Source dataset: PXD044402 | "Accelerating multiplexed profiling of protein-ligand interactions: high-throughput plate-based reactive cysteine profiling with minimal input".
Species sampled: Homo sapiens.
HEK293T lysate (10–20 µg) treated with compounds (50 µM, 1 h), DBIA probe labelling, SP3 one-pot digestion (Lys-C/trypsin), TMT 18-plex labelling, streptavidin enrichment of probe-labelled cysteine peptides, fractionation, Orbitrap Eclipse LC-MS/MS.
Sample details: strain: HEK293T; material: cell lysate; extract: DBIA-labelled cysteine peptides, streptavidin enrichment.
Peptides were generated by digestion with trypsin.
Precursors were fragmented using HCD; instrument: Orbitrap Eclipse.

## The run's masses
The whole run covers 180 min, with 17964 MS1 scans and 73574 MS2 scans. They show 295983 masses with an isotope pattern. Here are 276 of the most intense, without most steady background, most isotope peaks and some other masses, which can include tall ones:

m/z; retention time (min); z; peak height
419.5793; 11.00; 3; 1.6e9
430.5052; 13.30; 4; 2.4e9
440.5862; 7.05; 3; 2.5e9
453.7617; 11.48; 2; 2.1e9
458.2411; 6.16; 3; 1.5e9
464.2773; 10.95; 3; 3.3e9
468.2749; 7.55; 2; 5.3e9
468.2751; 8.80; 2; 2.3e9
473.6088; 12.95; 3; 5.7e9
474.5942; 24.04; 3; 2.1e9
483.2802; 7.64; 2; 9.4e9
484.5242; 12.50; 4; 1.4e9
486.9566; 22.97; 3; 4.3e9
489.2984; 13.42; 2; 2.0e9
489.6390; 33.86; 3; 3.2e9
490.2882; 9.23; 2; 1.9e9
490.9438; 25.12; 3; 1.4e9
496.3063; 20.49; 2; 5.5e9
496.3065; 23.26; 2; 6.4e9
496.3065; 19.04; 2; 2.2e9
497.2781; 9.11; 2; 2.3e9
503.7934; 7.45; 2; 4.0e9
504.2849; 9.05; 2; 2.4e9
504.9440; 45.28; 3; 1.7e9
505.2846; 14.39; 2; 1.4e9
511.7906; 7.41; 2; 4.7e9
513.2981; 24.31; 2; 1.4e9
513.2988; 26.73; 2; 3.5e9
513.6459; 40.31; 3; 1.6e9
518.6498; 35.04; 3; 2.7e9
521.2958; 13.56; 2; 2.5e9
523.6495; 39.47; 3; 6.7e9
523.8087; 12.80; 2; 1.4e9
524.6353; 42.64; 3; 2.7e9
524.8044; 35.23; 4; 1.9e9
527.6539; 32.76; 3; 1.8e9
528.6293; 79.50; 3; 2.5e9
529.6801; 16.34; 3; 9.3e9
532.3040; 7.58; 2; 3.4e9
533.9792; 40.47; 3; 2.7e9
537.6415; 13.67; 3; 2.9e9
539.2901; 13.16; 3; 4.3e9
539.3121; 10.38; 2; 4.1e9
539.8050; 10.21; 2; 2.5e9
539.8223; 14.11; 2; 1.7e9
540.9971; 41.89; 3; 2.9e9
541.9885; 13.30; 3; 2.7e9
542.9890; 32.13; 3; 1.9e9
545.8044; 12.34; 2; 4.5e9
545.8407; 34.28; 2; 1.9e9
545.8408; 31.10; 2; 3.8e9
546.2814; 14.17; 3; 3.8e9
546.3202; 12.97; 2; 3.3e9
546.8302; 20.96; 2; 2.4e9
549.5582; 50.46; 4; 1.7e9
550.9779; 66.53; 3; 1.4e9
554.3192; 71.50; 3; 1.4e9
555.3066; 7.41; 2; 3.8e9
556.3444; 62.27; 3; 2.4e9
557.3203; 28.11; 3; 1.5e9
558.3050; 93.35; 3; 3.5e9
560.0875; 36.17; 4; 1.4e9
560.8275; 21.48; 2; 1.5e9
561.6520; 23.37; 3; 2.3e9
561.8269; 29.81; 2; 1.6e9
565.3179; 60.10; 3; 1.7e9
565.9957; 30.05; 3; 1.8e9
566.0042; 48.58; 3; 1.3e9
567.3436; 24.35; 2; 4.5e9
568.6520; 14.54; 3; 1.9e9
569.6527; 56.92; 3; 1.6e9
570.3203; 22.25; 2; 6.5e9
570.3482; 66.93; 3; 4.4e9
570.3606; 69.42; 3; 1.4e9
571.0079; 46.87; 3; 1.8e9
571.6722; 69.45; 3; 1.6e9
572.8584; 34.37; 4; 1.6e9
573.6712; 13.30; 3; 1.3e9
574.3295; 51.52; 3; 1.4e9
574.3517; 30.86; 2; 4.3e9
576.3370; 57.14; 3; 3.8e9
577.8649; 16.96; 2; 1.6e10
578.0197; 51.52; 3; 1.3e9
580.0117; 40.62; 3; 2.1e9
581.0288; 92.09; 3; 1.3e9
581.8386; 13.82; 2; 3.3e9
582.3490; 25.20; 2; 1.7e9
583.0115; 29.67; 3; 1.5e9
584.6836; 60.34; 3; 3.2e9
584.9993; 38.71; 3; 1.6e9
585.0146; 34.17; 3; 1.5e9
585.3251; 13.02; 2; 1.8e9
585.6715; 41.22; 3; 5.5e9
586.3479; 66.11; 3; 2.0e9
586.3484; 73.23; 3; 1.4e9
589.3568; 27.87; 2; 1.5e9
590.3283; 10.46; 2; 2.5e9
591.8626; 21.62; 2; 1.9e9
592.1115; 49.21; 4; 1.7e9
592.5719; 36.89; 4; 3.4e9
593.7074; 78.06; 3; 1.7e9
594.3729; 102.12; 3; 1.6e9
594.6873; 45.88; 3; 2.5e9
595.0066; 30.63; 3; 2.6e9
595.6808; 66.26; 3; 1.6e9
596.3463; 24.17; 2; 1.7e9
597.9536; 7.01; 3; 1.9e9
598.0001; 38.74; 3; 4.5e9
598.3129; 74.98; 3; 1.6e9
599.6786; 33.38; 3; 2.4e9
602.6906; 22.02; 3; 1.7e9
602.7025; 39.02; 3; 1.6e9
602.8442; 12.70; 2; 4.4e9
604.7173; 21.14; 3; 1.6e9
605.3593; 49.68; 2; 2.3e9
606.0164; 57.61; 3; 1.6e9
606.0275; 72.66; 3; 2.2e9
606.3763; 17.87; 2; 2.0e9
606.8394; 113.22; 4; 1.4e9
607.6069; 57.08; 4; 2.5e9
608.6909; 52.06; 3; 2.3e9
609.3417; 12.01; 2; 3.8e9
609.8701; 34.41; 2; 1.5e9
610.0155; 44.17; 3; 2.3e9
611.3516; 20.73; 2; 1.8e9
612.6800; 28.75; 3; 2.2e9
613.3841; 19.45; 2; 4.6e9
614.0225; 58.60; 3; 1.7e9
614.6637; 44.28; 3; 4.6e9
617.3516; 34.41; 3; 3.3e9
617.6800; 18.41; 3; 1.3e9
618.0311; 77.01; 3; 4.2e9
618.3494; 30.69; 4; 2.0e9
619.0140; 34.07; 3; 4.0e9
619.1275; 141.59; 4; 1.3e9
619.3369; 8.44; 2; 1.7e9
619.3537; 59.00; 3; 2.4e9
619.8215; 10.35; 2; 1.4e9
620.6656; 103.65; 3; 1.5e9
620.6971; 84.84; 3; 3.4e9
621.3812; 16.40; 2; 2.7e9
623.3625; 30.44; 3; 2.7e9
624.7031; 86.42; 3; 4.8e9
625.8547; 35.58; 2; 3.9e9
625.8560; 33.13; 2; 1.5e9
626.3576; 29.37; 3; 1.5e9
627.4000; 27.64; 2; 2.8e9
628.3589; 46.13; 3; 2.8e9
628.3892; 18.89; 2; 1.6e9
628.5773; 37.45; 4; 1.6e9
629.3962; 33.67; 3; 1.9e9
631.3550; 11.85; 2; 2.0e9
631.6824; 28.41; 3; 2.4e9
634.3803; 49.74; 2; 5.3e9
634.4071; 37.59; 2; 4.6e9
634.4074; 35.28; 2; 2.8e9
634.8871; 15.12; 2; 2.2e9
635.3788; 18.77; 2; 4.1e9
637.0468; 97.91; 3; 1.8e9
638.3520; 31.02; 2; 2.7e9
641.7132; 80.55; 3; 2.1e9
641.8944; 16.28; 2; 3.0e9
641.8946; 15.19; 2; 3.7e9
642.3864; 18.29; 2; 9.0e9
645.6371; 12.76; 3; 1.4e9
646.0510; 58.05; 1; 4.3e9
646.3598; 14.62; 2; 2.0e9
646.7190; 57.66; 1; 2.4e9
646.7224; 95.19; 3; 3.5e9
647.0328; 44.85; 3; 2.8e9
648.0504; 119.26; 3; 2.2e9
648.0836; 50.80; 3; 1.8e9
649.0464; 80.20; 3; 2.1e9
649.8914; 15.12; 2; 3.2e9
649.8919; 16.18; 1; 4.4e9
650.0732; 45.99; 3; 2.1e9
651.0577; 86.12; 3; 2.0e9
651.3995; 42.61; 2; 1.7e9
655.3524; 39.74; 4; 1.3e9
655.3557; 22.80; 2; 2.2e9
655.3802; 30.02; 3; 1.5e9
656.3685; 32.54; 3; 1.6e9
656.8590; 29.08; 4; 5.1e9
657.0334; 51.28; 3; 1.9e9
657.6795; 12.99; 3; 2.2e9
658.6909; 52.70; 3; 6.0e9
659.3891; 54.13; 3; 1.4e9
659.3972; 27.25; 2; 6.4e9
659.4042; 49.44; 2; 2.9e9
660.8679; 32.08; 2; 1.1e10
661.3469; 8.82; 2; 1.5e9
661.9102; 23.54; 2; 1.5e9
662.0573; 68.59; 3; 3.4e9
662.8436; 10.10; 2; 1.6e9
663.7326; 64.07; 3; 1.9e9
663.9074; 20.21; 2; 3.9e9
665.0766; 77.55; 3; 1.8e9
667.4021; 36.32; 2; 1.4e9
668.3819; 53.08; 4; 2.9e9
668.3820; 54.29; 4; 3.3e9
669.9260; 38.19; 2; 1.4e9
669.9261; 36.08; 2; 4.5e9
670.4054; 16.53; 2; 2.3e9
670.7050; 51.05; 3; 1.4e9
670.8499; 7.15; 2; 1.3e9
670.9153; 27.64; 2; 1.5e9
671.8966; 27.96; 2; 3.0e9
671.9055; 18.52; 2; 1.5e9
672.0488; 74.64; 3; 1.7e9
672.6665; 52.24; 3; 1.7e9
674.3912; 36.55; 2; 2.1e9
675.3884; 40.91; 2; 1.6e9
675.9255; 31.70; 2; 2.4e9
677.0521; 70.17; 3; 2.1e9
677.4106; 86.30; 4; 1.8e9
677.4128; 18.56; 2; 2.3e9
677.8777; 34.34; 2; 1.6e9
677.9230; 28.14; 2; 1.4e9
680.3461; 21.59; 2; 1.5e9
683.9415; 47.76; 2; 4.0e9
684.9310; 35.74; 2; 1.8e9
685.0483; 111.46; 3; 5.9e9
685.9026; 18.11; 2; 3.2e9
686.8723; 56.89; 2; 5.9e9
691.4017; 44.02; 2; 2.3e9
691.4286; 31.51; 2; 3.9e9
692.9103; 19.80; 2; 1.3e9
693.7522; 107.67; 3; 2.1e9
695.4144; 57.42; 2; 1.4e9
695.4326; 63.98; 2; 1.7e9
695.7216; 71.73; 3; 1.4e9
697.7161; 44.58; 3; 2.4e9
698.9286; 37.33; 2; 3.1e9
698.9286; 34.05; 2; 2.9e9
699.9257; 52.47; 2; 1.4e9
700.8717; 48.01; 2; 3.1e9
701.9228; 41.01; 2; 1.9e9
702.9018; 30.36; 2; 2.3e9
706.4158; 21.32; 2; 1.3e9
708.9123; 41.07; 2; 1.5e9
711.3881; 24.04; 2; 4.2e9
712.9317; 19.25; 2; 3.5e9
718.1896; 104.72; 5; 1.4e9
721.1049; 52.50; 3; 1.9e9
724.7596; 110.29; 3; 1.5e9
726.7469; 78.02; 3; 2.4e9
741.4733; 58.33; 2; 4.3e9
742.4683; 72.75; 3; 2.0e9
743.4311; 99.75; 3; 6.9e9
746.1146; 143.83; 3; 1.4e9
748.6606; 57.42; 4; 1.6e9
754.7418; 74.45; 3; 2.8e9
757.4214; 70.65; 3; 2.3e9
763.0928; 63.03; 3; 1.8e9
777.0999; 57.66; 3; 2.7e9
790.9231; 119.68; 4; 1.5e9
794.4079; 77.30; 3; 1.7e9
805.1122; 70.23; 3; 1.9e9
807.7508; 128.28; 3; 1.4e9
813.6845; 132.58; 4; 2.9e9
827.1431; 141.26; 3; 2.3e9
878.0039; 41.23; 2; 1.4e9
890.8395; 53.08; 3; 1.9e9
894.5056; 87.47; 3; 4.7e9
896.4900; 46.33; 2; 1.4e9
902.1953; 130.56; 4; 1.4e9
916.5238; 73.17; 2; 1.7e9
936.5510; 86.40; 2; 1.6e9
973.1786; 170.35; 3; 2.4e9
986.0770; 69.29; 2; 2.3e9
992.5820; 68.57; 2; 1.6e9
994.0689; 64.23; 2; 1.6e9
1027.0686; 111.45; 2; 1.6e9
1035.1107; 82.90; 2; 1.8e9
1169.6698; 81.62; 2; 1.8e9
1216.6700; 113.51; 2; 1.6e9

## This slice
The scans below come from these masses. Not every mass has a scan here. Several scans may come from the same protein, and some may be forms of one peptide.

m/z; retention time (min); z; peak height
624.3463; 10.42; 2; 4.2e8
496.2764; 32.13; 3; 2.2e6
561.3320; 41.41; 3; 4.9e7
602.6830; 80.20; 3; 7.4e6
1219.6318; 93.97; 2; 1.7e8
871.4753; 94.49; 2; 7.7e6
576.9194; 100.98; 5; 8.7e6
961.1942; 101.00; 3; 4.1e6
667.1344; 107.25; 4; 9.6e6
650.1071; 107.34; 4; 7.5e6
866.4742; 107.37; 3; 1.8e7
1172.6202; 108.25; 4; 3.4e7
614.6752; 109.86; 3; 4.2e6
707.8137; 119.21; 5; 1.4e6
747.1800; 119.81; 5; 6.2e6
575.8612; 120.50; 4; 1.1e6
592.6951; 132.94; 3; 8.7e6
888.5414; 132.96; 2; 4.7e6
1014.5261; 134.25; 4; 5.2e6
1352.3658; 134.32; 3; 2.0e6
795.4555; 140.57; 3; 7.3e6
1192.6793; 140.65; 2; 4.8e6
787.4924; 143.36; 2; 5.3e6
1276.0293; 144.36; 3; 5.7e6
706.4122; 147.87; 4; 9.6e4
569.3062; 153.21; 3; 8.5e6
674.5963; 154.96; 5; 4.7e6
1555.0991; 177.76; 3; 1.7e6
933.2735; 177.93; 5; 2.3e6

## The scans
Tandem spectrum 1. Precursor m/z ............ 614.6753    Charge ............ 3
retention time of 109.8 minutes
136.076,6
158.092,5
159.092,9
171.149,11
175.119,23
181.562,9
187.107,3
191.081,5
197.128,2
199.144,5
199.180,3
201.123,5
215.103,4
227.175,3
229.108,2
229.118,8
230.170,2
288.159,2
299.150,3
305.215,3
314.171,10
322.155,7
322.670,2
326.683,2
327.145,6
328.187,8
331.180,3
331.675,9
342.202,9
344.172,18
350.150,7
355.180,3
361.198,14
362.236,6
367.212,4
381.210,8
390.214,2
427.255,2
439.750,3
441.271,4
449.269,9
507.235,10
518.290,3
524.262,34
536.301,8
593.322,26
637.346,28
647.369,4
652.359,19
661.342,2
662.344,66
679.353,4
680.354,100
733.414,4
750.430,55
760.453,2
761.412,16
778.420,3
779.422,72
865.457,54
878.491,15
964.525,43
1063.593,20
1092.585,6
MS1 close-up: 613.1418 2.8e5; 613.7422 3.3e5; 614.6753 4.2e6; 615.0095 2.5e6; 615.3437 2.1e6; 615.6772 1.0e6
Fragment matches:
y1+ +R	175.119
y2+ +W	361.198
y3+ +Y	524.262
y4+ +L	637.346
y5+ +L	750.430
y6+ +D	865.457
y7+ +V	964.525
y8+ +V	1063.593
b1+ +[TMTpro]-G	362.236
b2+ +S	449.269
b3+ +S	536.301
b4+ +G	593.322
b5+ +S	680.354
b6+ +V	779.422
b7+ +V	878.491
b9+ +VD	1092.585
y1-NH3+	158.092
y2-NH3+	344.172
y3-NH3+	507.235
b3-H2O+	518.290
b5-H2O+	662.344
b6-H2O+	761.412
a5+	652.359
VV-CO internal	171.149
SV internal	187.107
VV internal	199.144
LL-CO internal	199.180
DL-CO internal	201.123
VD internal	215.103
LL internal	227.175
DL internal	229.118
VVD internal	314.171
YW-CO internal	322.155
VDL internal	328.187
DLL internal	342.202
YW internal	350.150
VVDL internal	427.255
VDLL internal	441.271
imm Y	136.076
imm W	159.092
whole tag	305.215
Sequence: [TMTpro]-GSSGSVVVDLLYWR
Assignment confidence: secure, 99%

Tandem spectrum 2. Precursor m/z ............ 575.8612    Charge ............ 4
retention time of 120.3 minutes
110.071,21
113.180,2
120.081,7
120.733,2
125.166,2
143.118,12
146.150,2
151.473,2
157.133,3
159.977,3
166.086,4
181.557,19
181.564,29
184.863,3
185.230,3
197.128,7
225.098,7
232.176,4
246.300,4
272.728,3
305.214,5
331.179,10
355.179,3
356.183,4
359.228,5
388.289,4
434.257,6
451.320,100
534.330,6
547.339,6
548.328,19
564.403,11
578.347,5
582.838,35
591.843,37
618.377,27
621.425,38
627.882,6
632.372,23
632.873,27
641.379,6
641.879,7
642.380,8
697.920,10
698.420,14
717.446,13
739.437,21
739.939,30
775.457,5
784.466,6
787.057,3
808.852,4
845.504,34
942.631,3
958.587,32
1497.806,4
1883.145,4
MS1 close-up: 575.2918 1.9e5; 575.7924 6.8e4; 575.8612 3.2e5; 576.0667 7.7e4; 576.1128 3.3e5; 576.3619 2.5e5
Fragment matches:
y1+ +K[TMTpro]	451.320
y2+ +I	564.403
y3+ +G	621.425
b1+ +[TMTpro]-E	434.257
b2+ +I	547.339
b3+ +A	618.377
b4+ +V	717.446
b5+ +Q	845.504
b6+ +I	958.587
b7++ +H	548.328
b8++ +S	591.843
b9++ +V	641.379
b10++ +I	697.920
b8-H2O++	582.838
b9-H2O++	632.372
b11-H2O++	739.437
HS internal	225.098
imm H	110.071
whole tag	305.214
b9-H2O++ iso1	632.873
b9++ iso1	641.879
b9++ iso2	642.380
b10++ iso1	698.420
b11-H2O++ iso1	739.939
Sequence: [TMTpro]-EIAVQIHSVITAIGIK[TMTpro]
Assignment confidence: secure, 99%

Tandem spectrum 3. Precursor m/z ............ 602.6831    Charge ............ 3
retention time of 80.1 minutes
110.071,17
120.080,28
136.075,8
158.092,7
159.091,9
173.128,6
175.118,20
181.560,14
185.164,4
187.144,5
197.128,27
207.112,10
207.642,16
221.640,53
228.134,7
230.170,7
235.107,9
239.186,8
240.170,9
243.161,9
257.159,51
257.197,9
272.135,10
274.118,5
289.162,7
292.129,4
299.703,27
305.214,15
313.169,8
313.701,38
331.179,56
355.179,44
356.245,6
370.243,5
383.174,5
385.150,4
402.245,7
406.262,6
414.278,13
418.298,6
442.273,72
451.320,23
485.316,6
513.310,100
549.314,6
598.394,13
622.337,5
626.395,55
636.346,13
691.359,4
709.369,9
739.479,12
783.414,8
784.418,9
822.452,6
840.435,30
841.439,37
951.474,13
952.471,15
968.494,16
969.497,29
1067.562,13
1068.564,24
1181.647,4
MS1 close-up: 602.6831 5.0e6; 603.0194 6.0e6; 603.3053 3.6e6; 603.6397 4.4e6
Fragment matches:
y1+ +R	175.118
y2+ +N	289.162
y3+ +L	402.245
y4+ +F	549.314
y5+ +S	636.346
y6+ +F	783.414
y7+ +G	840.435
y8+ +Q	968.494
y9+ +V	1067.562
b1+ +[TMTpro]-H	442.273
b1++	221.640
b2+ +A	513.310
b2++	257.159
b3+ +L	626.395
b3++	313.701
b4+ +I	739.479
b4++	370.243
y1-NH3+	158.092
y2-NH3+	272.135
y8-NH3+	951.474
a1+	414.278
a2+	485.316
a3+	598.394
FS-CO internal	207.112
VQ internal	228.134
FS internal	235.107
GFS-H2O internal	274.118
GFS internal	292.129
imm H	110.071
imm F	120.080
whole tag	305.214
y8-NH3+ iso1	952.471
Sequence: [TMTpro]-HALIVQGFSFLNR
Assignment confidence: secure, 99%

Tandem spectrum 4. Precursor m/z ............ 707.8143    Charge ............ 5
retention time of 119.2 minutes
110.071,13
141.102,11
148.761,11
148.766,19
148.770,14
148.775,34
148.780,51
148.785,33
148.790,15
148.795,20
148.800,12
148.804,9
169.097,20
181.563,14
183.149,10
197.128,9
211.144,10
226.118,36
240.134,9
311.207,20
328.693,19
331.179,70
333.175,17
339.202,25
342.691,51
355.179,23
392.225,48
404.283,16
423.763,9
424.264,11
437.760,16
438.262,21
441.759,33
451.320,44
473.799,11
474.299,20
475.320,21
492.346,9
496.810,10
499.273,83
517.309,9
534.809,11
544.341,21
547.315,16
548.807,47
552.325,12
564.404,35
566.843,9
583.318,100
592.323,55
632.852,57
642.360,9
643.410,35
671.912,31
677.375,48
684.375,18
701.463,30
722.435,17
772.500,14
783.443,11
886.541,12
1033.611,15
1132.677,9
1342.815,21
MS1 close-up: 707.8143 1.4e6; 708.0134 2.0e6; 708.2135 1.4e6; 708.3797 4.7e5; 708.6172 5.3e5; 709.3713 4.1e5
Fragment matches:
y1+ +K[TMTpro]	451.320
y2+ +I	564.404
y3+ +H	701.463
y4+ +A	772.500
y5+ +N	886.541
y6+ +F	1033.611
y6++	517.309
y7+ +V	1132.677
y7++	566.843
y9+ +PI	1342.815
y9++	671.912
y10++ +T	722.435
b2+ +[TMTpro]-QN	547.315
b3+ +H	684.375
b3++	342.691
b4+ +V	783.443
b4++	392.225
b5++ +V	441.759
b6++ +D	499.273
b7++ +V	548.807
b8++ +S	592.323
b10++ +VA	677.375
b8-H2O++	583.318
b9-H2O++	632.852
PA-CO internal	141.102
PA internal	169.097
PI-CO internal	183.149
PI internal	211.144
PAG internal	226.118
PAGL internal	339.202
PIVFNA internal	642.360
imm H	110.071
Sequence: [TMTpro]-QNHVVDVSVAVSTPAGLITPIVFNAHIK[TMTpro]
Assignment confidence: secure, 99%

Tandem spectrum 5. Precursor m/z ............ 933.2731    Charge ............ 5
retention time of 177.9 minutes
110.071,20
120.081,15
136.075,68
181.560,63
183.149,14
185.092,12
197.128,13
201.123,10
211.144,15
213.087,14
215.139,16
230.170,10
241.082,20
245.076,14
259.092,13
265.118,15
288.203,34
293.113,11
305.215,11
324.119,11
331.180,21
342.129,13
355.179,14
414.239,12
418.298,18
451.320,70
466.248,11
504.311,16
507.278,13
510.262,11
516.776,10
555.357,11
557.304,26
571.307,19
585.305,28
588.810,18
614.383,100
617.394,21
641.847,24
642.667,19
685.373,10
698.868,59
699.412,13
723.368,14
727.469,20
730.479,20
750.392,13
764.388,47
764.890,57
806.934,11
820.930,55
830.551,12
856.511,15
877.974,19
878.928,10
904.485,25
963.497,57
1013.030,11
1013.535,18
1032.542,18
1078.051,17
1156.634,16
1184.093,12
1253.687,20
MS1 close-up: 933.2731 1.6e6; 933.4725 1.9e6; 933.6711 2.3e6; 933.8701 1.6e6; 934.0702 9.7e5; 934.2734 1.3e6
Fragment matches:
y1+ +K[TMTpro]	451.320
y2+ +Y	614.383
y3+ +I	727.469
y4+ +E	856.511
b1+ +[TMTpro]-L	418.298
b2+ +H	555.357
b5+ +AYD	904.485
b6+ +Q	1032.542
b6++	516.776
b7++ +H	585.305
b8++ +L	641.847
b9++ +N	698.868
b9+++	466.248
b10++ +M	764.388
b11++ +I	820.930
b14++ +LGD	963.497
b14+++	642.667
b15++ +V	1013.030
b18-NH3++	1184.093
TI-H2O internal	197.128
TV internal	201.123
TI internal	215.139
EE-H2O internal	241.082
DE internal	245.076
EE internal	259.092
TY internal	265.118
YE internal	293.113
imm H	110.071
imm Y	136.075
whole tag	305.215
b10++ iso1	764.890
b15++ iso1	1013.535
Sequence: [TMTpro]-LHAYDQHLNMILGDVEETVTTIEIDEETYEEIYK[TMTpro]
Assignment confidence: probable, 90%

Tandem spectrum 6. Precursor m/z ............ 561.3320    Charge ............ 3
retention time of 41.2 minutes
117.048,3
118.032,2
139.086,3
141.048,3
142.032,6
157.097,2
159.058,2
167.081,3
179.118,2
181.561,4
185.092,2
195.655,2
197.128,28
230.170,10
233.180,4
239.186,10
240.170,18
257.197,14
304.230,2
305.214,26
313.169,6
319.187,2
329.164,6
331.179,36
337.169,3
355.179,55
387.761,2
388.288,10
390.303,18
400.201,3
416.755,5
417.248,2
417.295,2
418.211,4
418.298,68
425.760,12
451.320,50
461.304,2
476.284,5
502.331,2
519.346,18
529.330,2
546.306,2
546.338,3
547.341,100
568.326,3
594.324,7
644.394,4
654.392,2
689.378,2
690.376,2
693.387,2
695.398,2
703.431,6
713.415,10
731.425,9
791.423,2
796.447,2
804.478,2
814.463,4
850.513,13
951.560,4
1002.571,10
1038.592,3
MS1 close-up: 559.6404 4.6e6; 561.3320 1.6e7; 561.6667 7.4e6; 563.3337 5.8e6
Fragment matches: none
Sequence: unidentified

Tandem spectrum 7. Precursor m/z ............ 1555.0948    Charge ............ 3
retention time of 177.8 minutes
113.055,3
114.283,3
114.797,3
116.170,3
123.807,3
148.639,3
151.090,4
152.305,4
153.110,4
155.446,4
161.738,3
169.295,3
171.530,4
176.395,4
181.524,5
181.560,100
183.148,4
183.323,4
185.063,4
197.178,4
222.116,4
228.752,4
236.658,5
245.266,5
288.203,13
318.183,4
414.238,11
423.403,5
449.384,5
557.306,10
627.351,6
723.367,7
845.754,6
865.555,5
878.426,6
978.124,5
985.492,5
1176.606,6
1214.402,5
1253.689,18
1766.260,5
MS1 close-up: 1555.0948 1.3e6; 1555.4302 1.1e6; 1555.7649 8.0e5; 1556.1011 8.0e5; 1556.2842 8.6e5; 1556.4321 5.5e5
Fragment matches:
y2+ +LR	288.203
y5+ +PGD	557.306
y11+	1253.689
y11++	627.351
b5++	414.238
b7+ +WY	1176.606
b11++	878.426
y4-NH3++	222.116
b9-H2O++	723.367
Sequence: [TMTpro]-SIGHQWYWTYEYTDYGGLIFNSYM[Oxidation]LPPLFLEPGDLR picked at isotope +1
Assignment confidence: uncertain, 55%

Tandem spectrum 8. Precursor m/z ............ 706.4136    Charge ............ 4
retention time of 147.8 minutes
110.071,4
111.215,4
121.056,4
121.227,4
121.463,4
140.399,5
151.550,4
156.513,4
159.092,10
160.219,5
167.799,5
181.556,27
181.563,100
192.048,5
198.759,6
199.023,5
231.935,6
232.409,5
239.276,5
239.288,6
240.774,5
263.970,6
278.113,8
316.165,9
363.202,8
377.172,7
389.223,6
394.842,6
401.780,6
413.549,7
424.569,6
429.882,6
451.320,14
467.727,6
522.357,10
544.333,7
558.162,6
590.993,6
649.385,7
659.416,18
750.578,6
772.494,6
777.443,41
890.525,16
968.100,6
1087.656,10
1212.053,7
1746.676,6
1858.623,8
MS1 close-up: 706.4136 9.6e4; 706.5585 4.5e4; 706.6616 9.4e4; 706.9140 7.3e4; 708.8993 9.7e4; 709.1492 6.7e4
Fragment matches:
y1+ +K[TMTpro]	451.320
y2+ +A	522.357
y3+ +H	659.416
y4+ +I	772.494
y7+ +PAF	1087.656
y7++	544.333
b4+	649.385
b6+ +AG	777.443
b7+ +I	890.525
YGG internal	278.113
PAF internal	316.165
imm H	110.071
imm W	159.092
Sequence: [TMTpro]-TAATAGIIGWVYGGIPAFIHAK[TMTpro]
Assignment confidence: probable, 90%

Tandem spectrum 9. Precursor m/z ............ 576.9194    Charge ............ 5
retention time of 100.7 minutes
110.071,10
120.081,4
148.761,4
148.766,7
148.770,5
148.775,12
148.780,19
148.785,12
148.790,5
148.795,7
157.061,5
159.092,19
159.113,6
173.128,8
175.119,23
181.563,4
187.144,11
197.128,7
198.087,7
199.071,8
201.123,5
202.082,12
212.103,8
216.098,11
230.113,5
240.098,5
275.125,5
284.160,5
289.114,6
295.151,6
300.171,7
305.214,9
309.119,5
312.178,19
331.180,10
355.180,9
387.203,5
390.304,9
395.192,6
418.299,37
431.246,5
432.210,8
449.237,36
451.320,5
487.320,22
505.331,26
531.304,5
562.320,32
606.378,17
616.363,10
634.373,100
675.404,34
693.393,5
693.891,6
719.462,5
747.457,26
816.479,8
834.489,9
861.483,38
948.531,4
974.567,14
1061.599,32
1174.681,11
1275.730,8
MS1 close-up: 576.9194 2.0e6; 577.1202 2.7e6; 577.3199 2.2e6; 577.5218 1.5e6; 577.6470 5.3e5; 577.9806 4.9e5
Fragment matches:
y1+ +R	175.119
y2+ +H	312.178
y3+ +H	449.237
y4+ +I	562.320
y5+ +L	675.404
y6+ +W	861.483
y6++	431.246
y7+ +L	974.567
y8+ +S	1061.599
y8++	531.304
y9+ +L	1174.681
y10+ +T	1275.730
b1+ +[TMTpro]-L	418.299
b2+ +S	505.331
b3+ +E	634.373
b4+ +L	747.457
b5+ +S	834.489
b6+ +N	948.531
y2-NH3+	295.151
y3-NH3+	432.210
y11-H2O++	693.393
y11-NH3++	693.891
b2-H2O+	487.320
b3-H2O+	616.363
b5-H2O+	816.479
a1+	390.304
a3+	606.378
a4+	719.462
LS-CO internal	173.128
SQ-H2O internal	198.087
LS internal	201.123
SN internal	202.082
QT-H2O internal	212.103
SQ internal	216.098
QT internal	230.113
HH internal	275.125
SNS internal	289.114
LW internal	300.171
SLW internal	387.203
imm H	110.071
imm W	159.092
whole tag	305.214
Sequence: [TMTpro]-LSELSNSQQSVQTLSLWLIHHR
Assignment confidence: secure, 99%

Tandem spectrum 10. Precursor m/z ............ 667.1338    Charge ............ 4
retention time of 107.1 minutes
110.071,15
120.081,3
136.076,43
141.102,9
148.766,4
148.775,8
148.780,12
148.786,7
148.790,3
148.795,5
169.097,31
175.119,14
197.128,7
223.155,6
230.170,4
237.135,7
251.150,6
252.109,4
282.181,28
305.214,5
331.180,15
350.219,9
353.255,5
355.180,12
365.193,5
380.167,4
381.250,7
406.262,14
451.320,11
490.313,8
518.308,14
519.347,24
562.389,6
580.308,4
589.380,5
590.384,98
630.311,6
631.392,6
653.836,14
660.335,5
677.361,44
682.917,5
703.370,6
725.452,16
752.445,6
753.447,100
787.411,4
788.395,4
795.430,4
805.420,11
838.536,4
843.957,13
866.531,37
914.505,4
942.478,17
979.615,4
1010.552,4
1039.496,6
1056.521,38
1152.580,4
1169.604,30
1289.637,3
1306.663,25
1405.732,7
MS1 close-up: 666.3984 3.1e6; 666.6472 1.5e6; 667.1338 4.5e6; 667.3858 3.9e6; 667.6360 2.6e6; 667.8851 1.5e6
Fragment matches:
y1+ +R	175.119
y4+ +YLE	580.308
y5+ +P	677.361
y6+ +Q	805.420
y7+ +H	942.478
y8+ +N	1056.521
y9+ +I	1169.604
y10+ +H	1306.663
y10++	653.836
y11+ +V	1405.732
y11++	703.370
y13++ +AI	795.430
y14++ +P	843.957
b1+ +[TMTpro]-T	406.262
b2+ +L	519.347
b3+ +A	590.384
b4+ +Y	753.447
b5+ +L	866.531
b6+ +L	979.615
y5-NH3+	660.335
y6-H2O+	787.411
y6-NH3+	788.395
y8-NH3+	1039.496
y9-NH3+	1152.580
y10-NH3+	1289.637
a3+	562.389
a4+	725.452
a5+	838.536
PA-CO internal	141.102
PA internal	169.097
HI-CO internal	223.155
VH internal	237.135
HI internal	251.150
NH internal	252.109
LPA internal	282.181
IVH internal	350.219
HIN internal	365.193
NHQ internal	380.167
PAIV internal	381.250
PAIVH internal	518.308
PAIVHI internal	631.392
imm H	110.071
imm Y	136.076
whole tag	305.214
Sequence: [TMTpro]-TLAYLLPAIVHINHQPYLER
Assignment confidence: secure, 99%

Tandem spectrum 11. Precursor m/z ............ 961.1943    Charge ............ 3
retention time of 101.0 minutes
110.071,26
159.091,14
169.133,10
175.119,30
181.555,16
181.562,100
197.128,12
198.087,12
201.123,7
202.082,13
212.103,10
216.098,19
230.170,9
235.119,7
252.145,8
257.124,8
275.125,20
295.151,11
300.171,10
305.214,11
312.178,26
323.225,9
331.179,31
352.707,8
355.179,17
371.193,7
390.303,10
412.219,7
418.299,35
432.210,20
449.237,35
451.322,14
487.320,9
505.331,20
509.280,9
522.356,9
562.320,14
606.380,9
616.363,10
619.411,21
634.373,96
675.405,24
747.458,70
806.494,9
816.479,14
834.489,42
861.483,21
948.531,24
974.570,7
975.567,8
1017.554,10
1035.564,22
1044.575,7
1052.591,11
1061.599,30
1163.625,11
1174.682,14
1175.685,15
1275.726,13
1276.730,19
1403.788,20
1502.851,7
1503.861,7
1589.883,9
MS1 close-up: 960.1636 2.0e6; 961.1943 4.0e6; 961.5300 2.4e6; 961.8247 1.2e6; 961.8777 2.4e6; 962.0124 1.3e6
Fragment matches:
y1+ +R	175.119
y2+ +H	312.178
y3+ +H	449.237
y4+ +I	562.320
y5+ +L	675.405
y6+ +W	861.483
y7+ +L	974.570
y8+ +S	1061.599
y9+ +L	1174.682
y10+ +T	1275.726
y11+ +Q	1403.788
y12+ +V	1502.851
y13+ +S	1589.883
b1+ +[TMTpro]-L	418.299
b2+ +S	505.331
b3+ +E	634.373
b4+ +L	747.458
b5+ +S	834.489
b6+ +N	948.531
b7+ +S	1035.564
b8+ +Q	1163.625
y2-NH3+	295.151
y3-NH3+	432.210
y8-NH3+	1044.575
b2-H2O+	487.320
b3-H2O+	616.363
b5-H2O+	816.479
b7-H2O+	1017.554
a1+	390.303
a3+	606.380
a5+	806.494
SQ-H2O internal	198.087
LS internal	201.123
SN internal	202.082
SQ internal	216.098
QQ internal	257.124
HH internal	275.125
LW internal	300.171
imm H	110.071
imm W	159.091
whole tag	305.214
y7+ iso1	975.567
y9+ iso1	1175.685
y10+ iso1	1276.730
y12+ iso1	1503.861
Sequence: [TMTpro]-LSELSNSQQSVQTLSLWLIHHR picked at isotope +1
Assignment confidence: secure, 98%

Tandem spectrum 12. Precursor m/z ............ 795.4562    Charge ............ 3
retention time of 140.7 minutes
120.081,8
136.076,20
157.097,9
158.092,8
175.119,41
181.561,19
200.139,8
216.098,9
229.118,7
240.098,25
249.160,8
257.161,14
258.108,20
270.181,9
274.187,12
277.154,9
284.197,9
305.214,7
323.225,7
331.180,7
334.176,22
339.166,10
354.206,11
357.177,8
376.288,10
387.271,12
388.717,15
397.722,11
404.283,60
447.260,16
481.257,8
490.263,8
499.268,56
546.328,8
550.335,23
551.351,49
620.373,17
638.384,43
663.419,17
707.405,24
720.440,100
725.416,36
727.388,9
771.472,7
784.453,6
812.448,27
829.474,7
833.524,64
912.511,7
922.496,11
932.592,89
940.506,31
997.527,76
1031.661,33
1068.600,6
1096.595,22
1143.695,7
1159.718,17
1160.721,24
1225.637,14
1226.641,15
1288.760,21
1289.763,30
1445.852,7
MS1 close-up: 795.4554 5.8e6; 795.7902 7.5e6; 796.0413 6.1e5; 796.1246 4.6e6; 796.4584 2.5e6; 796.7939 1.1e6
Fragment matches:
y1+ +R	175.119
y2+ +V	274.187
y3+ +I	387.271
y4+ +Y	550.335
y5+ +L	663.419
y6+ +G	720.440
y7+ +L	833.524
y8+ +V	932.592
y9+ +V	1031.661
y10+ +Q	1159.718
y11+ +E	1288.760
b1+ +[TMTpro]-V	404.283
b2+ +F	551.351
b3+ +S	638.384
b4+ +S	725.416
b5+ +S	812.448
b6+ +Q	940.506
b7+ +G	997.527
b8+ +V	1096.595
b9+ +E	1225.637
y1-NH3+	158.092
y2-NH3+	257.161
b3-H2O+	620.373
b4-H2O+	707.405
b6-H2O+	922.496
a1+	376.288
a5+	784.453
a6+	912.511
a8+	1068.600
GV internal	157.097
SQ internal	216.098
VE internal	229.118
EQ-H2O internal	240.098
LY-CO internal	249.160
EQ internal	258.108
VLG internal	270.181
LY internal	277.154
LGL internal	284.197
GLY internal	334.176
VEQ-H2O internal	339.166
VEQ internal	357.177
LGLY internal	447.260
imm F	120.081
imm Y	136.076
whole tag	305.214
y10+ iso1	1160.721
b9+ iso1	1226.641
y11+ iso1	1289.763
Sequence: [TMTpro]-VFSSSQGVEQVVLGLYIVR
Assignment confidence: secure, 99%

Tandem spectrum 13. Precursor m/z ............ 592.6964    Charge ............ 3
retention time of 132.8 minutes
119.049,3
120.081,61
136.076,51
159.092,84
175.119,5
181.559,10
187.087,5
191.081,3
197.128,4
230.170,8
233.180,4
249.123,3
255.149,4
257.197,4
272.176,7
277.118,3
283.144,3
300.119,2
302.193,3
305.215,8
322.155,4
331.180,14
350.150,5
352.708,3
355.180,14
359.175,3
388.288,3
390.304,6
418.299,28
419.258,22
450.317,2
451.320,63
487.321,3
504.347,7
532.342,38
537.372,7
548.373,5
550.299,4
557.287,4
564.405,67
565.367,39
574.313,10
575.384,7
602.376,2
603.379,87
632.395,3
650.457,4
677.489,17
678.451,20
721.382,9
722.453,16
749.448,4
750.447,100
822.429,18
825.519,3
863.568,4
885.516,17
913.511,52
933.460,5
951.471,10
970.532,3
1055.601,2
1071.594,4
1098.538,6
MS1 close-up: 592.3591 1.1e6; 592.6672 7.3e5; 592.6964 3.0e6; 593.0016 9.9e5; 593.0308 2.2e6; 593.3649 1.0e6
Fragment matches:
y1+ +K[TMTpro]	451.320
y2+ +L	564.405
y3+ +I	677.489
y4+ +W	863.568
b1+ +[TMTpro]-N	419.258
b2+ +L	532.342
b3+ +A	603.379
b4+ +F	750.447
b5+ +Y	913.511
a2+	504.347
a3+	575.384
a4+	722.453
a5+	885.516
YW-CO internal	322.155
YW internal	350.150
imm F	120.081
imm Y	136.076
imm W	159.092
whole tag	305.215
Sequence: [TMTpro]-NLAFYWILK[TMTpro]
Assignment confidence: secure, 99%

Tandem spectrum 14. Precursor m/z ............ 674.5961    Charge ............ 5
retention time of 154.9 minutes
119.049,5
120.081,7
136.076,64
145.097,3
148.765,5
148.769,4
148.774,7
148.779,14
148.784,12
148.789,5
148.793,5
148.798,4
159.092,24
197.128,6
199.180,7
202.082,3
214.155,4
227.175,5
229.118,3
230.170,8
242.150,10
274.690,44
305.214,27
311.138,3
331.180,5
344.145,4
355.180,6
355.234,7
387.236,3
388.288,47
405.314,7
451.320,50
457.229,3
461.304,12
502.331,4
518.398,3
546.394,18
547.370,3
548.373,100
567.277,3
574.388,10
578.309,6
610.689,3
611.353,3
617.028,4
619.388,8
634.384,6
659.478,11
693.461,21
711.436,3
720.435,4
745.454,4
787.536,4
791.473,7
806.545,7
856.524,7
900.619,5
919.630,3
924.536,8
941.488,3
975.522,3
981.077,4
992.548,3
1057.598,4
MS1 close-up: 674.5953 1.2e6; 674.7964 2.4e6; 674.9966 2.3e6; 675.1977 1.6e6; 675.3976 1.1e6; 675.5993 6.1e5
Fragment matches:
y1+ +K[TMTpro]	451.320
y2+ +P	548.373
y2++	274.690
y3+ +Y	711.436
y5+ +DD	941.488
b4+	791.473
b6+ +SN	992.548
b7++ +Y	578.309
b10++ +FLK[TMTpro]	924.536
b11++ +I	981.077
b4-H2O++	387.236
b6-NH3+	975.522
a2+	145.097
a3+	331.180
II-CO internal	199.180
SN internal	202.082
IQ-CO internal	214.155
II internal	227.175
LD internal	229.118
IQ internal	242.150
YF internal	311.138
LDD internal	344.145
IIQ internal	355.234
LLDD internal	457.229
LK[TMTpro]-CO internal	518.398
LK[TMTpro] internal	546.394
WK[TMTpro] internal	619.388
K[TMTpro]SN internal	634.384
LK[TMTpro]I internal	659.478
FLK[TMTpro] internal	693.461
TWK[TMTpro] internal	720.435
K[TMTpro]IIQ internal	787.536
FLK[TMTpro]I internal	806.545
YFLK[TMTpro] internal	856.524
imm F	120.081
imm Y	136.076
imm W	159.092
whole tag	305.214
Sequence: ATWK[TMTpro]SNYFLK[TMTpro]IIQLLDDYPK[TMTpro]
Assignment confidence: probable, 90%

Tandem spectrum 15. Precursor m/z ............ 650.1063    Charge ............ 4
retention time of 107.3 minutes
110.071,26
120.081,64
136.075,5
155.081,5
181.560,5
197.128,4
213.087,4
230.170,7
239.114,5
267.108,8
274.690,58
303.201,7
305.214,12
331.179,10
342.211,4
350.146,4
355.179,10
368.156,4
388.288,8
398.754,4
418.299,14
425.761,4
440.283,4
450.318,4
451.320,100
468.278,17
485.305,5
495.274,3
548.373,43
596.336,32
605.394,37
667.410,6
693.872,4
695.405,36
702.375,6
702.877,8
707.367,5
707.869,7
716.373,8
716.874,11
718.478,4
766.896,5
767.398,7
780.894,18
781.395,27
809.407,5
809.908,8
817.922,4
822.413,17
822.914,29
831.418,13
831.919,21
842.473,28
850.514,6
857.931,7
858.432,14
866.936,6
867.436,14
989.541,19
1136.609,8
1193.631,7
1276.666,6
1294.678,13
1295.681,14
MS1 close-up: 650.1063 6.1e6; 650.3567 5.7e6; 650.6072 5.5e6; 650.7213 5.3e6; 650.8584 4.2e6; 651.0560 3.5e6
Fragment matches:
y1+ +K[TMTpro]	451.320
y2+ +P	548.373
y2++	274.690
y3+ +G	605.394
y3++	303.201
y4+ +L	718.478
b1+ +[TMTpro]-Y	468.278
b2+ +Q	596.336
b3+ +V	695.405
b4+ +F	842.473
b5+ +F	989.541
b6+ +F	1136.609
b7+ +G	1193.631
b8+ +T	1294.678
b9++ +H	716.373
b10++ +E	780.894
b11++ +T	831.418
b12++ +A	866.936
b8-H2O+	1276.666
b9-H2O++	707.367
b11-H2O++	822.413
b12-H2O++	857.931
a1+	440.283
a3+	667.410
GP internal	155.081
TH internal	239.114
HE internal	267.108
THE-H2O internal	350.146
THE internal	368.156
imm H	110.071
imm F	120.081
imm Y	136.075
whole tag	305.214
b9-H2O++ iso1	707.869
b9++ iso1	716.874
b10++ iso1	781.395
b11-H2O++ iso1	822.914
b11++ iso1	831.919
b12-H2O++ iso1	858.432
b8+ iso1	1295.681
Sequence: [TMTpro]-YQVFFFGTHETAFLGPK[TMTpro]
Assignment confidence: secure, 99%

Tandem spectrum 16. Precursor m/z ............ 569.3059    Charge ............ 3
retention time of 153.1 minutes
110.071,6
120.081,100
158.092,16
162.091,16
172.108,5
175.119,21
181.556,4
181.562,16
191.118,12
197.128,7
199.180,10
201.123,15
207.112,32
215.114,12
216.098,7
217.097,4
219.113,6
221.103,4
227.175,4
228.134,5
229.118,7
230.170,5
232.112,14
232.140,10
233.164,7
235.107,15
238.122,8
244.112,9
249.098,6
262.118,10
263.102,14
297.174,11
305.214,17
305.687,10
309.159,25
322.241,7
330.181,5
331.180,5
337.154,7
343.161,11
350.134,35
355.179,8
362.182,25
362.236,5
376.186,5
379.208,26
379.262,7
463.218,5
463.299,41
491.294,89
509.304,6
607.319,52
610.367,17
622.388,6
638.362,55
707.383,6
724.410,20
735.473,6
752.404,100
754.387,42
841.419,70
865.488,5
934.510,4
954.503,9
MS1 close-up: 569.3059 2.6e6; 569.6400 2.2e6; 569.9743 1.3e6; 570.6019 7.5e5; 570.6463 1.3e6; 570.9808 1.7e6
Fragment matches:
y1+ +R	175.119
y2+ +G	232.140
y3+ +F	379.208
y5+ +DI	607.319
y6+ +F	754.387
y7+ +S	841.419
y8+ +I	954.503
b1+ +[TMTpro]-W	491.294
b2+ +F	638.362
b3+ +N	752.404
b4+ +I	865.488
y1-NH3+	158.092
y2-NH3+	215.114
y3-NH3+	362.182
b5-H2O+	934.510
a1+	463.299
a2+	610.367
a3+	724.410
IS internal	201.123
SF-CO internal	207.112
SF-H2O internal	217.097
NI internal	228.134
DI internal	229.118
SF internal	235.107
FN internal	262.118
FD internal	263.102
SFD internal	350.134
FDI internal	376.186
ISFD internal	463.218
imm F	120.081
whole tag	305.214
Sequence: [TMTpro]-WFNISFDIFGR
Assignment confidence: secure, 99%

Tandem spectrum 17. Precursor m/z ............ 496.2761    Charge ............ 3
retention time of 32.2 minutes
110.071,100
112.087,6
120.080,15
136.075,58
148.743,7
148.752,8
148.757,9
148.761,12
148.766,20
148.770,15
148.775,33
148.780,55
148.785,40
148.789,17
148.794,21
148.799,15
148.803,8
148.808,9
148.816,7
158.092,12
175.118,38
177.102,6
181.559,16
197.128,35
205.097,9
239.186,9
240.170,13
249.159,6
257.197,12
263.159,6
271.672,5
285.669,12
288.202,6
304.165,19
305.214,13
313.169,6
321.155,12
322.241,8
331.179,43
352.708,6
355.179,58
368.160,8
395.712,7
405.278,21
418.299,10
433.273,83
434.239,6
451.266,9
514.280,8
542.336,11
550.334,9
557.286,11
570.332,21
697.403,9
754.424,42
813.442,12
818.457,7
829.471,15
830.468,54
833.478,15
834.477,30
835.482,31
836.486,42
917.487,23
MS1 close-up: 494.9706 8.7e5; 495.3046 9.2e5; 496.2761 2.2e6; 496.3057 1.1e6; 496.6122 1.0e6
Fragment matches:
y1+ +R	175.118
y3+ +LY	451.266
y4+ +V	550.334
y5+ +F	697.403
y6+ +G	754.424
y7+ +Y	917.487
b1+ +[TMTpro]-Q	433.273
b2+ +H	570.332
b2++	285.669
b4++ +YG	395.712
y1-NH3+	158.092
y2-NH3+	321.155
y3-NH3+	434.239
a1+	405.278
a2+	542.336
GFV internal	304.165
YGF internal	368.160
imm H	110.071
imm R-NH3	112.087
imm F	120.080
imm Y	136.075
whole tag	305.214
Sequence: [TMTpro]-QHYGFVLYR
Assignment confidence: secure, 99%

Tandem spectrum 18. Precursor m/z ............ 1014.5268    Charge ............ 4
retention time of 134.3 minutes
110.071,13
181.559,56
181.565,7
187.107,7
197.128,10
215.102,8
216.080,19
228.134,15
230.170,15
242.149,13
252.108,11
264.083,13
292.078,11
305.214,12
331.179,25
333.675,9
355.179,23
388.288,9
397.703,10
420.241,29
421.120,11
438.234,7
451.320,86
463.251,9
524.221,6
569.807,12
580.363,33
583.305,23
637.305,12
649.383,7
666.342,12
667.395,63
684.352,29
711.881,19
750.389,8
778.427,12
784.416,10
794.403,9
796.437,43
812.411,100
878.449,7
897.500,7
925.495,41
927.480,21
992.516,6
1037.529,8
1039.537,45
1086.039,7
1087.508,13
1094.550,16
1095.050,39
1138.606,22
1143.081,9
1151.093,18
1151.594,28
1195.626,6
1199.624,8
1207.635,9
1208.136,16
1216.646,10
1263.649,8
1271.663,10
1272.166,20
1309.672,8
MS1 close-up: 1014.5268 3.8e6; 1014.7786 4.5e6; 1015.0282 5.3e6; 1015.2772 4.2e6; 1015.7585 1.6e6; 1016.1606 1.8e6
Fragment matches:
y1+ +K[TMTpro]	451.320
y2+ +E	580.363
y3+ +S	667.395
y4+ +E	796.437
y5+ +M	927.480
y6+ +C[Carbamidomethyl]	1087.508
y20+++	878.449
b1+ +[TMTpro]-D	420.241
b2+ +Y	583.305
b3+ +T	684.352
b4+ +Q	812.411
b5+ +I	925.495
b6+ +N	1039.537
b7+ +V	1138.606
b8+ +G	1195.626
b9+ +N	1309.672
b16++	1037.529
b17++ +N	1094.550
b18++ +I	1151.093
b19++ +L	1207.635
b20++ +Q	1271.663
y3-H2O+	649.383
y4-H2O+	778.427
b3-H2O+	666.342
b4-H2O+	794.403
b17-NH3++	1086.039
a4+	784.416
a5+	897.500
VD-CO internal	187.107
VD internal	215.102
IN internal	228.134
QI internal	242.149
NH internal	252.108
C[Carbamidomethyl]M-CO internal	264.083
C[Carbamidomethyl]M internal	292.078
C[Carbamidomethyl]ME internal	421.120
imm H	110.071
whole tag	305.214
b17++ iso1	1095.050
b18++ iso1	1151.594
b19++ iso1	1208.136
b20++ iso1	1272.166
Sequence: [TMTpro]-DYTQINVGNLELSANHNILQIVDVC[Carbamidomethyl]MESEK[TMTpro]
Assignment confidence: secure, 99%

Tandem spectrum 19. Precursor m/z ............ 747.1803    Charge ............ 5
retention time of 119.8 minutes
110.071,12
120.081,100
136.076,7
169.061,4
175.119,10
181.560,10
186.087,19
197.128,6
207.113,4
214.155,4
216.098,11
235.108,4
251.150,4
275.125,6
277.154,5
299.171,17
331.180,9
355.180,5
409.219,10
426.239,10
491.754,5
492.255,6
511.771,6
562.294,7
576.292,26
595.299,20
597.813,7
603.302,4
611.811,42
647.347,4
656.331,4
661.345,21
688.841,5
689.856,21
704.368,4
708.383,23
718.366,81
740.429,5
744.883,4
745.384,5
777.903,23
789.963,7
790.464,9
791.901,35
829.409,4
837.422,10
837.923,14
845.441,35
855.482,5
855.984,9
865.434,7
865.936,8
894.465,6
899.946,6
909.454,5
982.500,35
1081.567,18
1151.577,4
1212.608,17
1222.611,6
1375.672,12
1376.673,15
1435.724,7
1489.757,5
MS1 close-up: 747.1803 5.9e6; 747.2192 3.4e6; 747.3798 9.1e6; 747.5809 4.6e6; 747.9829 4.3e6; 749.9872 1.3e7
Fragment matches:
y1+ +R	175.119
y3+ +AY	409.219
y4+ +W	595.299
y5+ +L	708.383
y6+ +H	845.441
y7+ +H	982.500
y7++	491.754
y8+ +V	1081.567
y9+ +M	1212.608
y10+ +Y	1375.672
y11++ +L	744.883
y13++ +GQ	837.422
b4++	426.239
b6++ +GN	511.771
b7+ +E	1151.577
b7++	576.292
b8+ +A	1222.611
b8++	611.811
b9++ +V	661.345
b10++ +G	689.856
b11+ +G	1435.724
b11++	718.366
b12++ +F	791.901
b13++ +F	865.434
b8-NH3++	603.302
b14-H2O++	899.946
GQ internal	186.087
FS-CO internal	207.113
SQ internal	216.098
FS internal	235.108
HL internal	251.150
HH internal	275.125
LY internal	277.154
QIG internal	299.171
imm H	110.071
imm F	120.081
imm Y	136.076
y7++ iso1	492.255
y11++ iso1	745.384
y13++ iso1	837.923
b13++ iso1	865.936
y10+ iso1	1376.673
Sequence: [TMTpro]-FRQDGNEAVGGFFSQIGQLYMVHHLWAYR picked at isotope +1
Assignment confidence: secure, 98%

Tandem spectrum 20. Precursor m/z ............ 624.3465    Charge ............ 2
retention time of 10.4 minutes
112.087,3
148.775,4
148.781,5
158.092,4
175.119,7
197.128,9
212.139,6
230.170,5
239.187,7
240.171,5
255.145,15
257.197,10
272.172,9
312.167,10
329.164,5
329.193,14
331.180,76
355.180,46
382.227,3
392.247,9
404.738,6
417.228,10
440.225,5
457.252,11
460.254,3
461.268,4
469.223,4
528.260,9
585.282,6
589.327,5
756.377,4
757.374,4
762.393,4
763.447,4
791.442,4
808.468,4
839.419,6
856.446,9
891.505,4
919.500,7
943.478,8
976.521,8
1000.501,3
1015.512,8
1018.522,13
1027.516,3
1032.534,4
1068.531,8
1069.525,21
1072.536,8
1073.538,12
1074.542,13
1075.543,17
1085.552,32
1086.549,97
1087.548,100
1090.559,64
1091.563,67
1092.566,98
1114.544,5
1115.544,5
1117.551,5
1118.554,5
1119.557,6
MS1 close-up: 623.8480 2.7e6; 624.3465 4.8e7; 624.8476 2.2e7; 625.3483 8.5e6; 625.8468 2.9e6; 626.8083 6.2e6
Fragment matches:
y1+ +R	175.119
y2+ +P	272.172
y3+ +G	329.193
y5+ +AG	457.252
y9+	856.446
b1+ +[TMTpro]-S	392.247
b5+	791.442
b7+ +AG	919.500
b8+ +G	976.521
y1-NH3+	158.092
y2-NH3+	255.145
y3-NH3+	312.167
y5-NH3+	440.225
y9-NH3+	839.419
a5+	763.447
a7+	891.505
imm R-NH3	112.087
Sequence: [TMTpro]-SGVWGAGGPR
Assignment confidence: favoured, 70%

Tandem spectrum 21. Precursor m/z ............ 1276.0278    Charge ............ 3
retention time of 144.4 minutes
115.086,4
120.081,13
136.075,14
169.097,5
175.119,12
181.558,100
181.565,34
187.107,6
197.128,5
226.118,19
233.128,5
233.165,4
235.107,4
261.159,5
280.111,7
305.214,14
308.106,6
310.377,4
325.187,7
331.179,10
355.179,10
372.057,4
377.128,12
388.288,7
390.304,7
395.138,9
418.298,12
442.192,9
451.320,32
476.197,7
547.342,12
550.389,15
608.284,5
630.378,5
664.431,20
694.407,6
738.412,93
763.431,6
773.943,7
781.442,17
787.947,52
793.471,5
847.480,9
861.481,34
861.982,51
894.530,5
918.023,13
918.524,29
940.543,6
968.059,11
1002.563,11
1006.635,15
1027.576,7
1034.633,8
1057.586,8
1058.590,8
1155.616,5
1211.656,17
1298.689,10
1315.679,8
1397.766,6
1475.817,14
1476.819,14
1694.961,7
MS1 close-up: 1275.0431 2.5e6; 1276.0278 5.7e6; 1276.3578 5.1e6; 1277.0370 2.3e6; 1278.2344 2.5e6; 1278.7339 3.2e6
Fragment matches:
y1+ +K[TMTpro]	451.320
y2+ +V	550.389
y3+ +N	664.431
y4+ +E	793.471
y5+ +F	940.543
y6+ +S	1027.576
y8+ +PS	1211.656
y9+ +S	1298.689
y10+ +V	1397.766
b1+ +[TMTpro]-L	418.298
b6+	1034.633
b8++ +PQ	630.378
b10+ +TD	1475.817
b10++	738.412
b11++ +V	787.947
b12++ +F	861.481
b13++ +L	918.023
b17-H2O++	1155.616
a1+	390.304
a6+	1006.635
SV-H2O internal	169.097
SV internal	187.107
PQ internal	226.118
FL-CO internal	233.165
FS internal	235.107
FL internal	261.159
C[Carbamidomethyl]F-CO internal	280.111
C[Carbamidomethyl]F internal	308.106
C[Carbamidomethyl]FS-H2O internal	377.128
C[Carbamidomethyl]FS internal	395.138
PQTD internal	442.192
imm F	120.081
imm Y	136.075
whole tag	305.214
b12++ iso1	861.982
b13++ iso1	918.524
b10+ iso1	1476.819
Sequence: [TMTpro]-LRPLSYPQTDVFLVC[Carbamidomethyl]FSVVSPSSFENVK[TMTpro] picked at isotope +2
Assignment confidence: secure, 99%

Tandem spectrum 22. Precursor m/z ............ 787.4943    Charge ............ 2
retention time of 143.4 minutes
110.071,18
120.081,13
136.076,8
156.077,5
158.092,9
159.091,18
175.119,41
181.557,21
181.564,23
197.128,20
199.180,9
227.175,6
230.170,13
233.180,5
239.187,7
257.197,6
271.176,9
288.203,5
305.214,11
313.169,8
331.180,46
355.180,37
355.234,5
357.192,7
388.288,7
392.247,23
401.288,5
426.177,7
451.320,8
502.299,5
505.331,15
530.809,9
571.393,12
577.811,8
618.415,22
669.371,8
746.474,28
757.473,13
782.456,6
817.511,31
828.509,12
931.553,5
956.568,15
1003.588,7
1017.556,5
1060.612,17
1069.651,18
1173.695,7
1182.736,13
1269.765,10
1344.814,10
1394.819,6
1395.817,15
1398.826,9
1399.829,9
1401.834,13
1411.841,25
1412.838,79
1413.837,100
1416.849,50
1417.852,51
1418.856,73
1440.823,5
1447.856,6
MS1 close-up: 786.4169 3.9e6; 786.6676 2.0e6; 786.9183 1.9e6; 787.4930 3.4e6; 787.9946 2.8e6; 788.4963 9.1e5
Fragment matches:
y1+ +R	175.119
y2+ +L	288.203
y3+ +I	401.288
y5+ +GL	571.393
y6+ +W	757.473
y7+ +A	828.509
y8+ +Q	956.568
y9+ +L	1069.651
y10+ +L	1182.736
b1+ +[TMTpro]-S	392.247
b2+ +L	505.331
b3+ +L	618.415
b4+ +Q	746.474
b5+ +A	817.511
b6+ +W	1003.588
b7+ +G	1060.612
b8+ +L	1173.695
y1-NH3+	158.092
y2-NH3+	271.176
b9-NH3+	1269.765
LLQ internal	355.234
WGL internal	357.192
imm W	159.091
whole tag	305.214
Sequence: [TMTpro]-SLLQAWGLILR
Assignment confidence: secure, 99%

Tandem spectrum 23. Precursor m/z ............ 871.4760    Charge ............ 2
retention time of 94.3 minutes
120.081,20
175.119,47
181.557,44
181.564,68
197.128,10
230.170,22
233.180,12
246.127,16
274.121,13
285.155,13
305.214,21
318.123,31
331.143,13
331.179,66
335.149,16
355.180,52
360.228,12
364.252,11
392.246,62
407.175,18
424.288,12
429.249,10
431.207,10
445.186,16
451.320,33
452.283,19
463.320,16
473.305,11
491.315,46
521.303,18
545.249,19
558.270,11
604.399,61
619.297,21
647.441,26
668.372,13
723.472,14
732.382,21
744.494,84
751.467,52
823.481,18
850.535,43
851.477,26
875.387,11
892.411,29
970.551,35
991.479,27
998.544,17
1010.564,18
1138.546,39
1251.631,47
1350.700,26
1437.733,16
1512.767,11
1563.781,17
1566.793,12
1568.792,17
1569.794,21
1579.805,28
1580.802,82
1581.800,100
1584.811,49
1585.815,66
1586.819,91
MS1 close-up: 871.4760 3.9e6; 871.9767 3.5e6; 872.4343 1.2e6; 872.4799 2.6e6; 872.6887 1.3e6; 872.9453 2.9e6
Fragment matches:
y1+ +R	175.119
y2+ +C[Carbamidomethyl]	335.149
y5+ +GNI	619.297
y6+ +L	732.382
y7+ +C[Carbamidomethyl]	892.411
y8+ +V	991.479
y9+ +F	1138.546
y10+ +L	1251.631
y11+ +V	1350.700
b1+ +[TMTpro]-S	392.246
b2+ +V	491.315
b3+ +L	604.399
b4+ +F	751.467
b5+ +V	850.535
b6+ +C[Carbamidomethyl]	1010.564
y2-NH3+	318.123
y3-NH3+	431.207
y4-NH3+	545.249
y7-NH3+	875.387
b2-H2O+	473.305
a1+	364.252
a2+	463.320
a4+	723.472
LGN internal	285.155
C[Carbamidomethyl]LG internal	331.143
VLF internal	360.228
FVC[Carbamidomethyl] internal	407.175
C[Carbamidomethyl]LGN internal	445.186
imm F	120.081
whole tag	305.214
Sequence: [TMTpro]-SVLFVC[Carbamidomethyl]LGNIC[Carbamidomethyl]R
Assignment confidence: secure, 99%

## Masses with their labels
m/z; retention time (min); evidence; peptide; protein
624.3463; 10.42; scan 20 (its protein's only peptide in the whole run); [TMTpro]-SGVWGAGGPR (uncertain); SYT6, if the peptide is right (rests on one peptide)
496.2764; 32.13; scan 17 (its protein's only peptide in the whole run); [TMTpro]-QHYGFVLYR; GLB1 (rests on one peptide)
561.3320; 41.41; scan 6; unknown; -
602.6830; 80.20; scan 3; [TMTpro]-HALIVQGFSFLNR; GTF3C3
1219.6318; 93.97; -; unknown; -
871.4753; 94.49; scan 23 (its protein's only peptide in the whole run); [TMTpro]-SVLFVC[Carbamidomethyl]LGNIC[Carbamidomethyl]R; ACP1 (rests on one peptide)
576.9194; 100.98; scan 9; [TMTpro]-LSELSNSQQSVQTLSLWLIHHR; RPRD1B (or a close relative)
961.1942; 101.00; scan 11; [TMTpro]-LSELSNSQQSVQTLSLWLIHHR picked at isotope +1; RPRD1B (or a close relative)
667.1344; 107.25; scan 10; [TMTpro]-TLAYLLPAIVHINHQPYLER; DDX17
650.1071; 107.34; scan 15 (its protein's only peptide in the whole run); [TMTpro]-YQVFFFGTHETAFLGPK[TMTpro]; HDGF (rests on one peptide)
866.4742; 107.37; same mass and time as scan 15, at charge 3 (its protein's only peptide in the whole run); [TMTpro]-YQVFFFGTHETAFLGPK[TMTpro]; HDGF (rests on one peptide)
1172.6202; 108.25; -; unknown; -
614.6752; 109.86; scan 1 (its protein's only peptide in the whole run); [TMTpro]-GSSGSVVVDLLYWR; RTN4 (rests on one peptide)
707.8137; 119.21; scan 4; [TMTpro]-QNHVVDVSVAVSTPAGLITPIVFNAHIK[TMTpro]; DLAT
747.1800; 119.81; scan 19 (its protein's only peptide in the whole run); [TMTpro]-FRQDGNEAVGGFFSQIGQLYMVHHLWAYR picked at isotope +1; NIPSNAP2 (rests on one peptide)
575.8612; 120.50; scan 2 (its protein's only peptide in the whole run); [TMTpro]-EIAVQIHSVITAIGIK[TMTpro]; DDX20 (rests on one peptide)
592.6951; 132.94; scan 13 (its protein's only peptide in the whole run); [TMTpro]-NLAFYWILK[TMTpro]; SCPEP1 (rests on one peptide)
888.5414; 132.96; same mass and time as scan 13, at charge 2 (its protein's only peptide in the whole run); [TMTpro]-NLAFYWILK[TMTpro]; SCPEP1 (rests on one peptide)
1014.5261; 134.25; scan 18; [TMTpro]-DYTQINVGNLELSANHNILQIVDVC[Carbamidomethyl]MESEK[TMTpro]; DDX17
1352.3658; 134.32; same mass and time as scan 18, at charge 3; [TMTpro]-DYTQINVGNLELSANHNILQIVDVC[Carbamidomethyl]MESEK[TMTpro]; DDX17
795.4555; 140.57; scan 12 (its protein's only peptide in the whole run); [TMTpro]-VFSSSQGVEQVVLGLYIVR; LSM8 (rests on one peptide)
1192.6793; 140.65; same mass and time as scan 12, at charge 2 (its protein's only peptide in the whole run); [TMTpro]-VFSSSQGVEQVVLGLYIVR; LSM8 (rests on one peptide)
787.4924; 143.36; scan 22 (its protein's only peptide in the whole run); [TMTpro]-SLLQAWGLILR; MDN1 (rests on one peptide)
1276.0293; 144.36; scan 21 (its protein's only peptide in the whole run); [TMTpro]-LRPLSYPQTDVFLVC[Carbamidomethyl]FSVVSPSSFENVK[TMTpro] picked at isotope +2; CDC42 (rests on one peptide)
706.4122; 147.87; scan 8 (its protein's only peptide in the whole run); [TMTpro]-TAATAGIIGWVYGGIPAFIHAK[TMTpro]; TIMMDC1 (rests on one peptide)
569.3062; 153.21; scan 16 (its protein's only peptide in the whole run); [TMTpro]-WFNISFDIFGR; MARS1 (rests on one peptide)
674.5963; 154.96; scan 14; ATWK[TMTpro]SNYFLK[TMTpro]IIQLLDDYPK[TMTpro]; RPLP0P6 (or a close relative)
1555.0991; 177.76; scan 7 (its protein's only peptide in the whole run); [TMTpro]-SIGHQWYWTYEYTDYGGLIFNSYM[Oxidation]LPPLFLEPGDLR picked at isotope +1 (uncertain); MT-CO2, if the peptide is right (rests on one peptide)
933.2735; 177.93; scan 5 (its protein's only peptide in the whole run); [TMTpro]-LHAYDQHLNMILGDVEETVTTIEIDEETYEEIYK[TMTpro]; LSM3 (rests on one peptide)

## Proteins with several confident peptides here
- Scans 10 and 18: 2 peptides of Probable ATP-dependent RNA helicase DDX17 (DDX17, Q92841). These scans cover residues 222-241 and 373-402 of its 729 residues.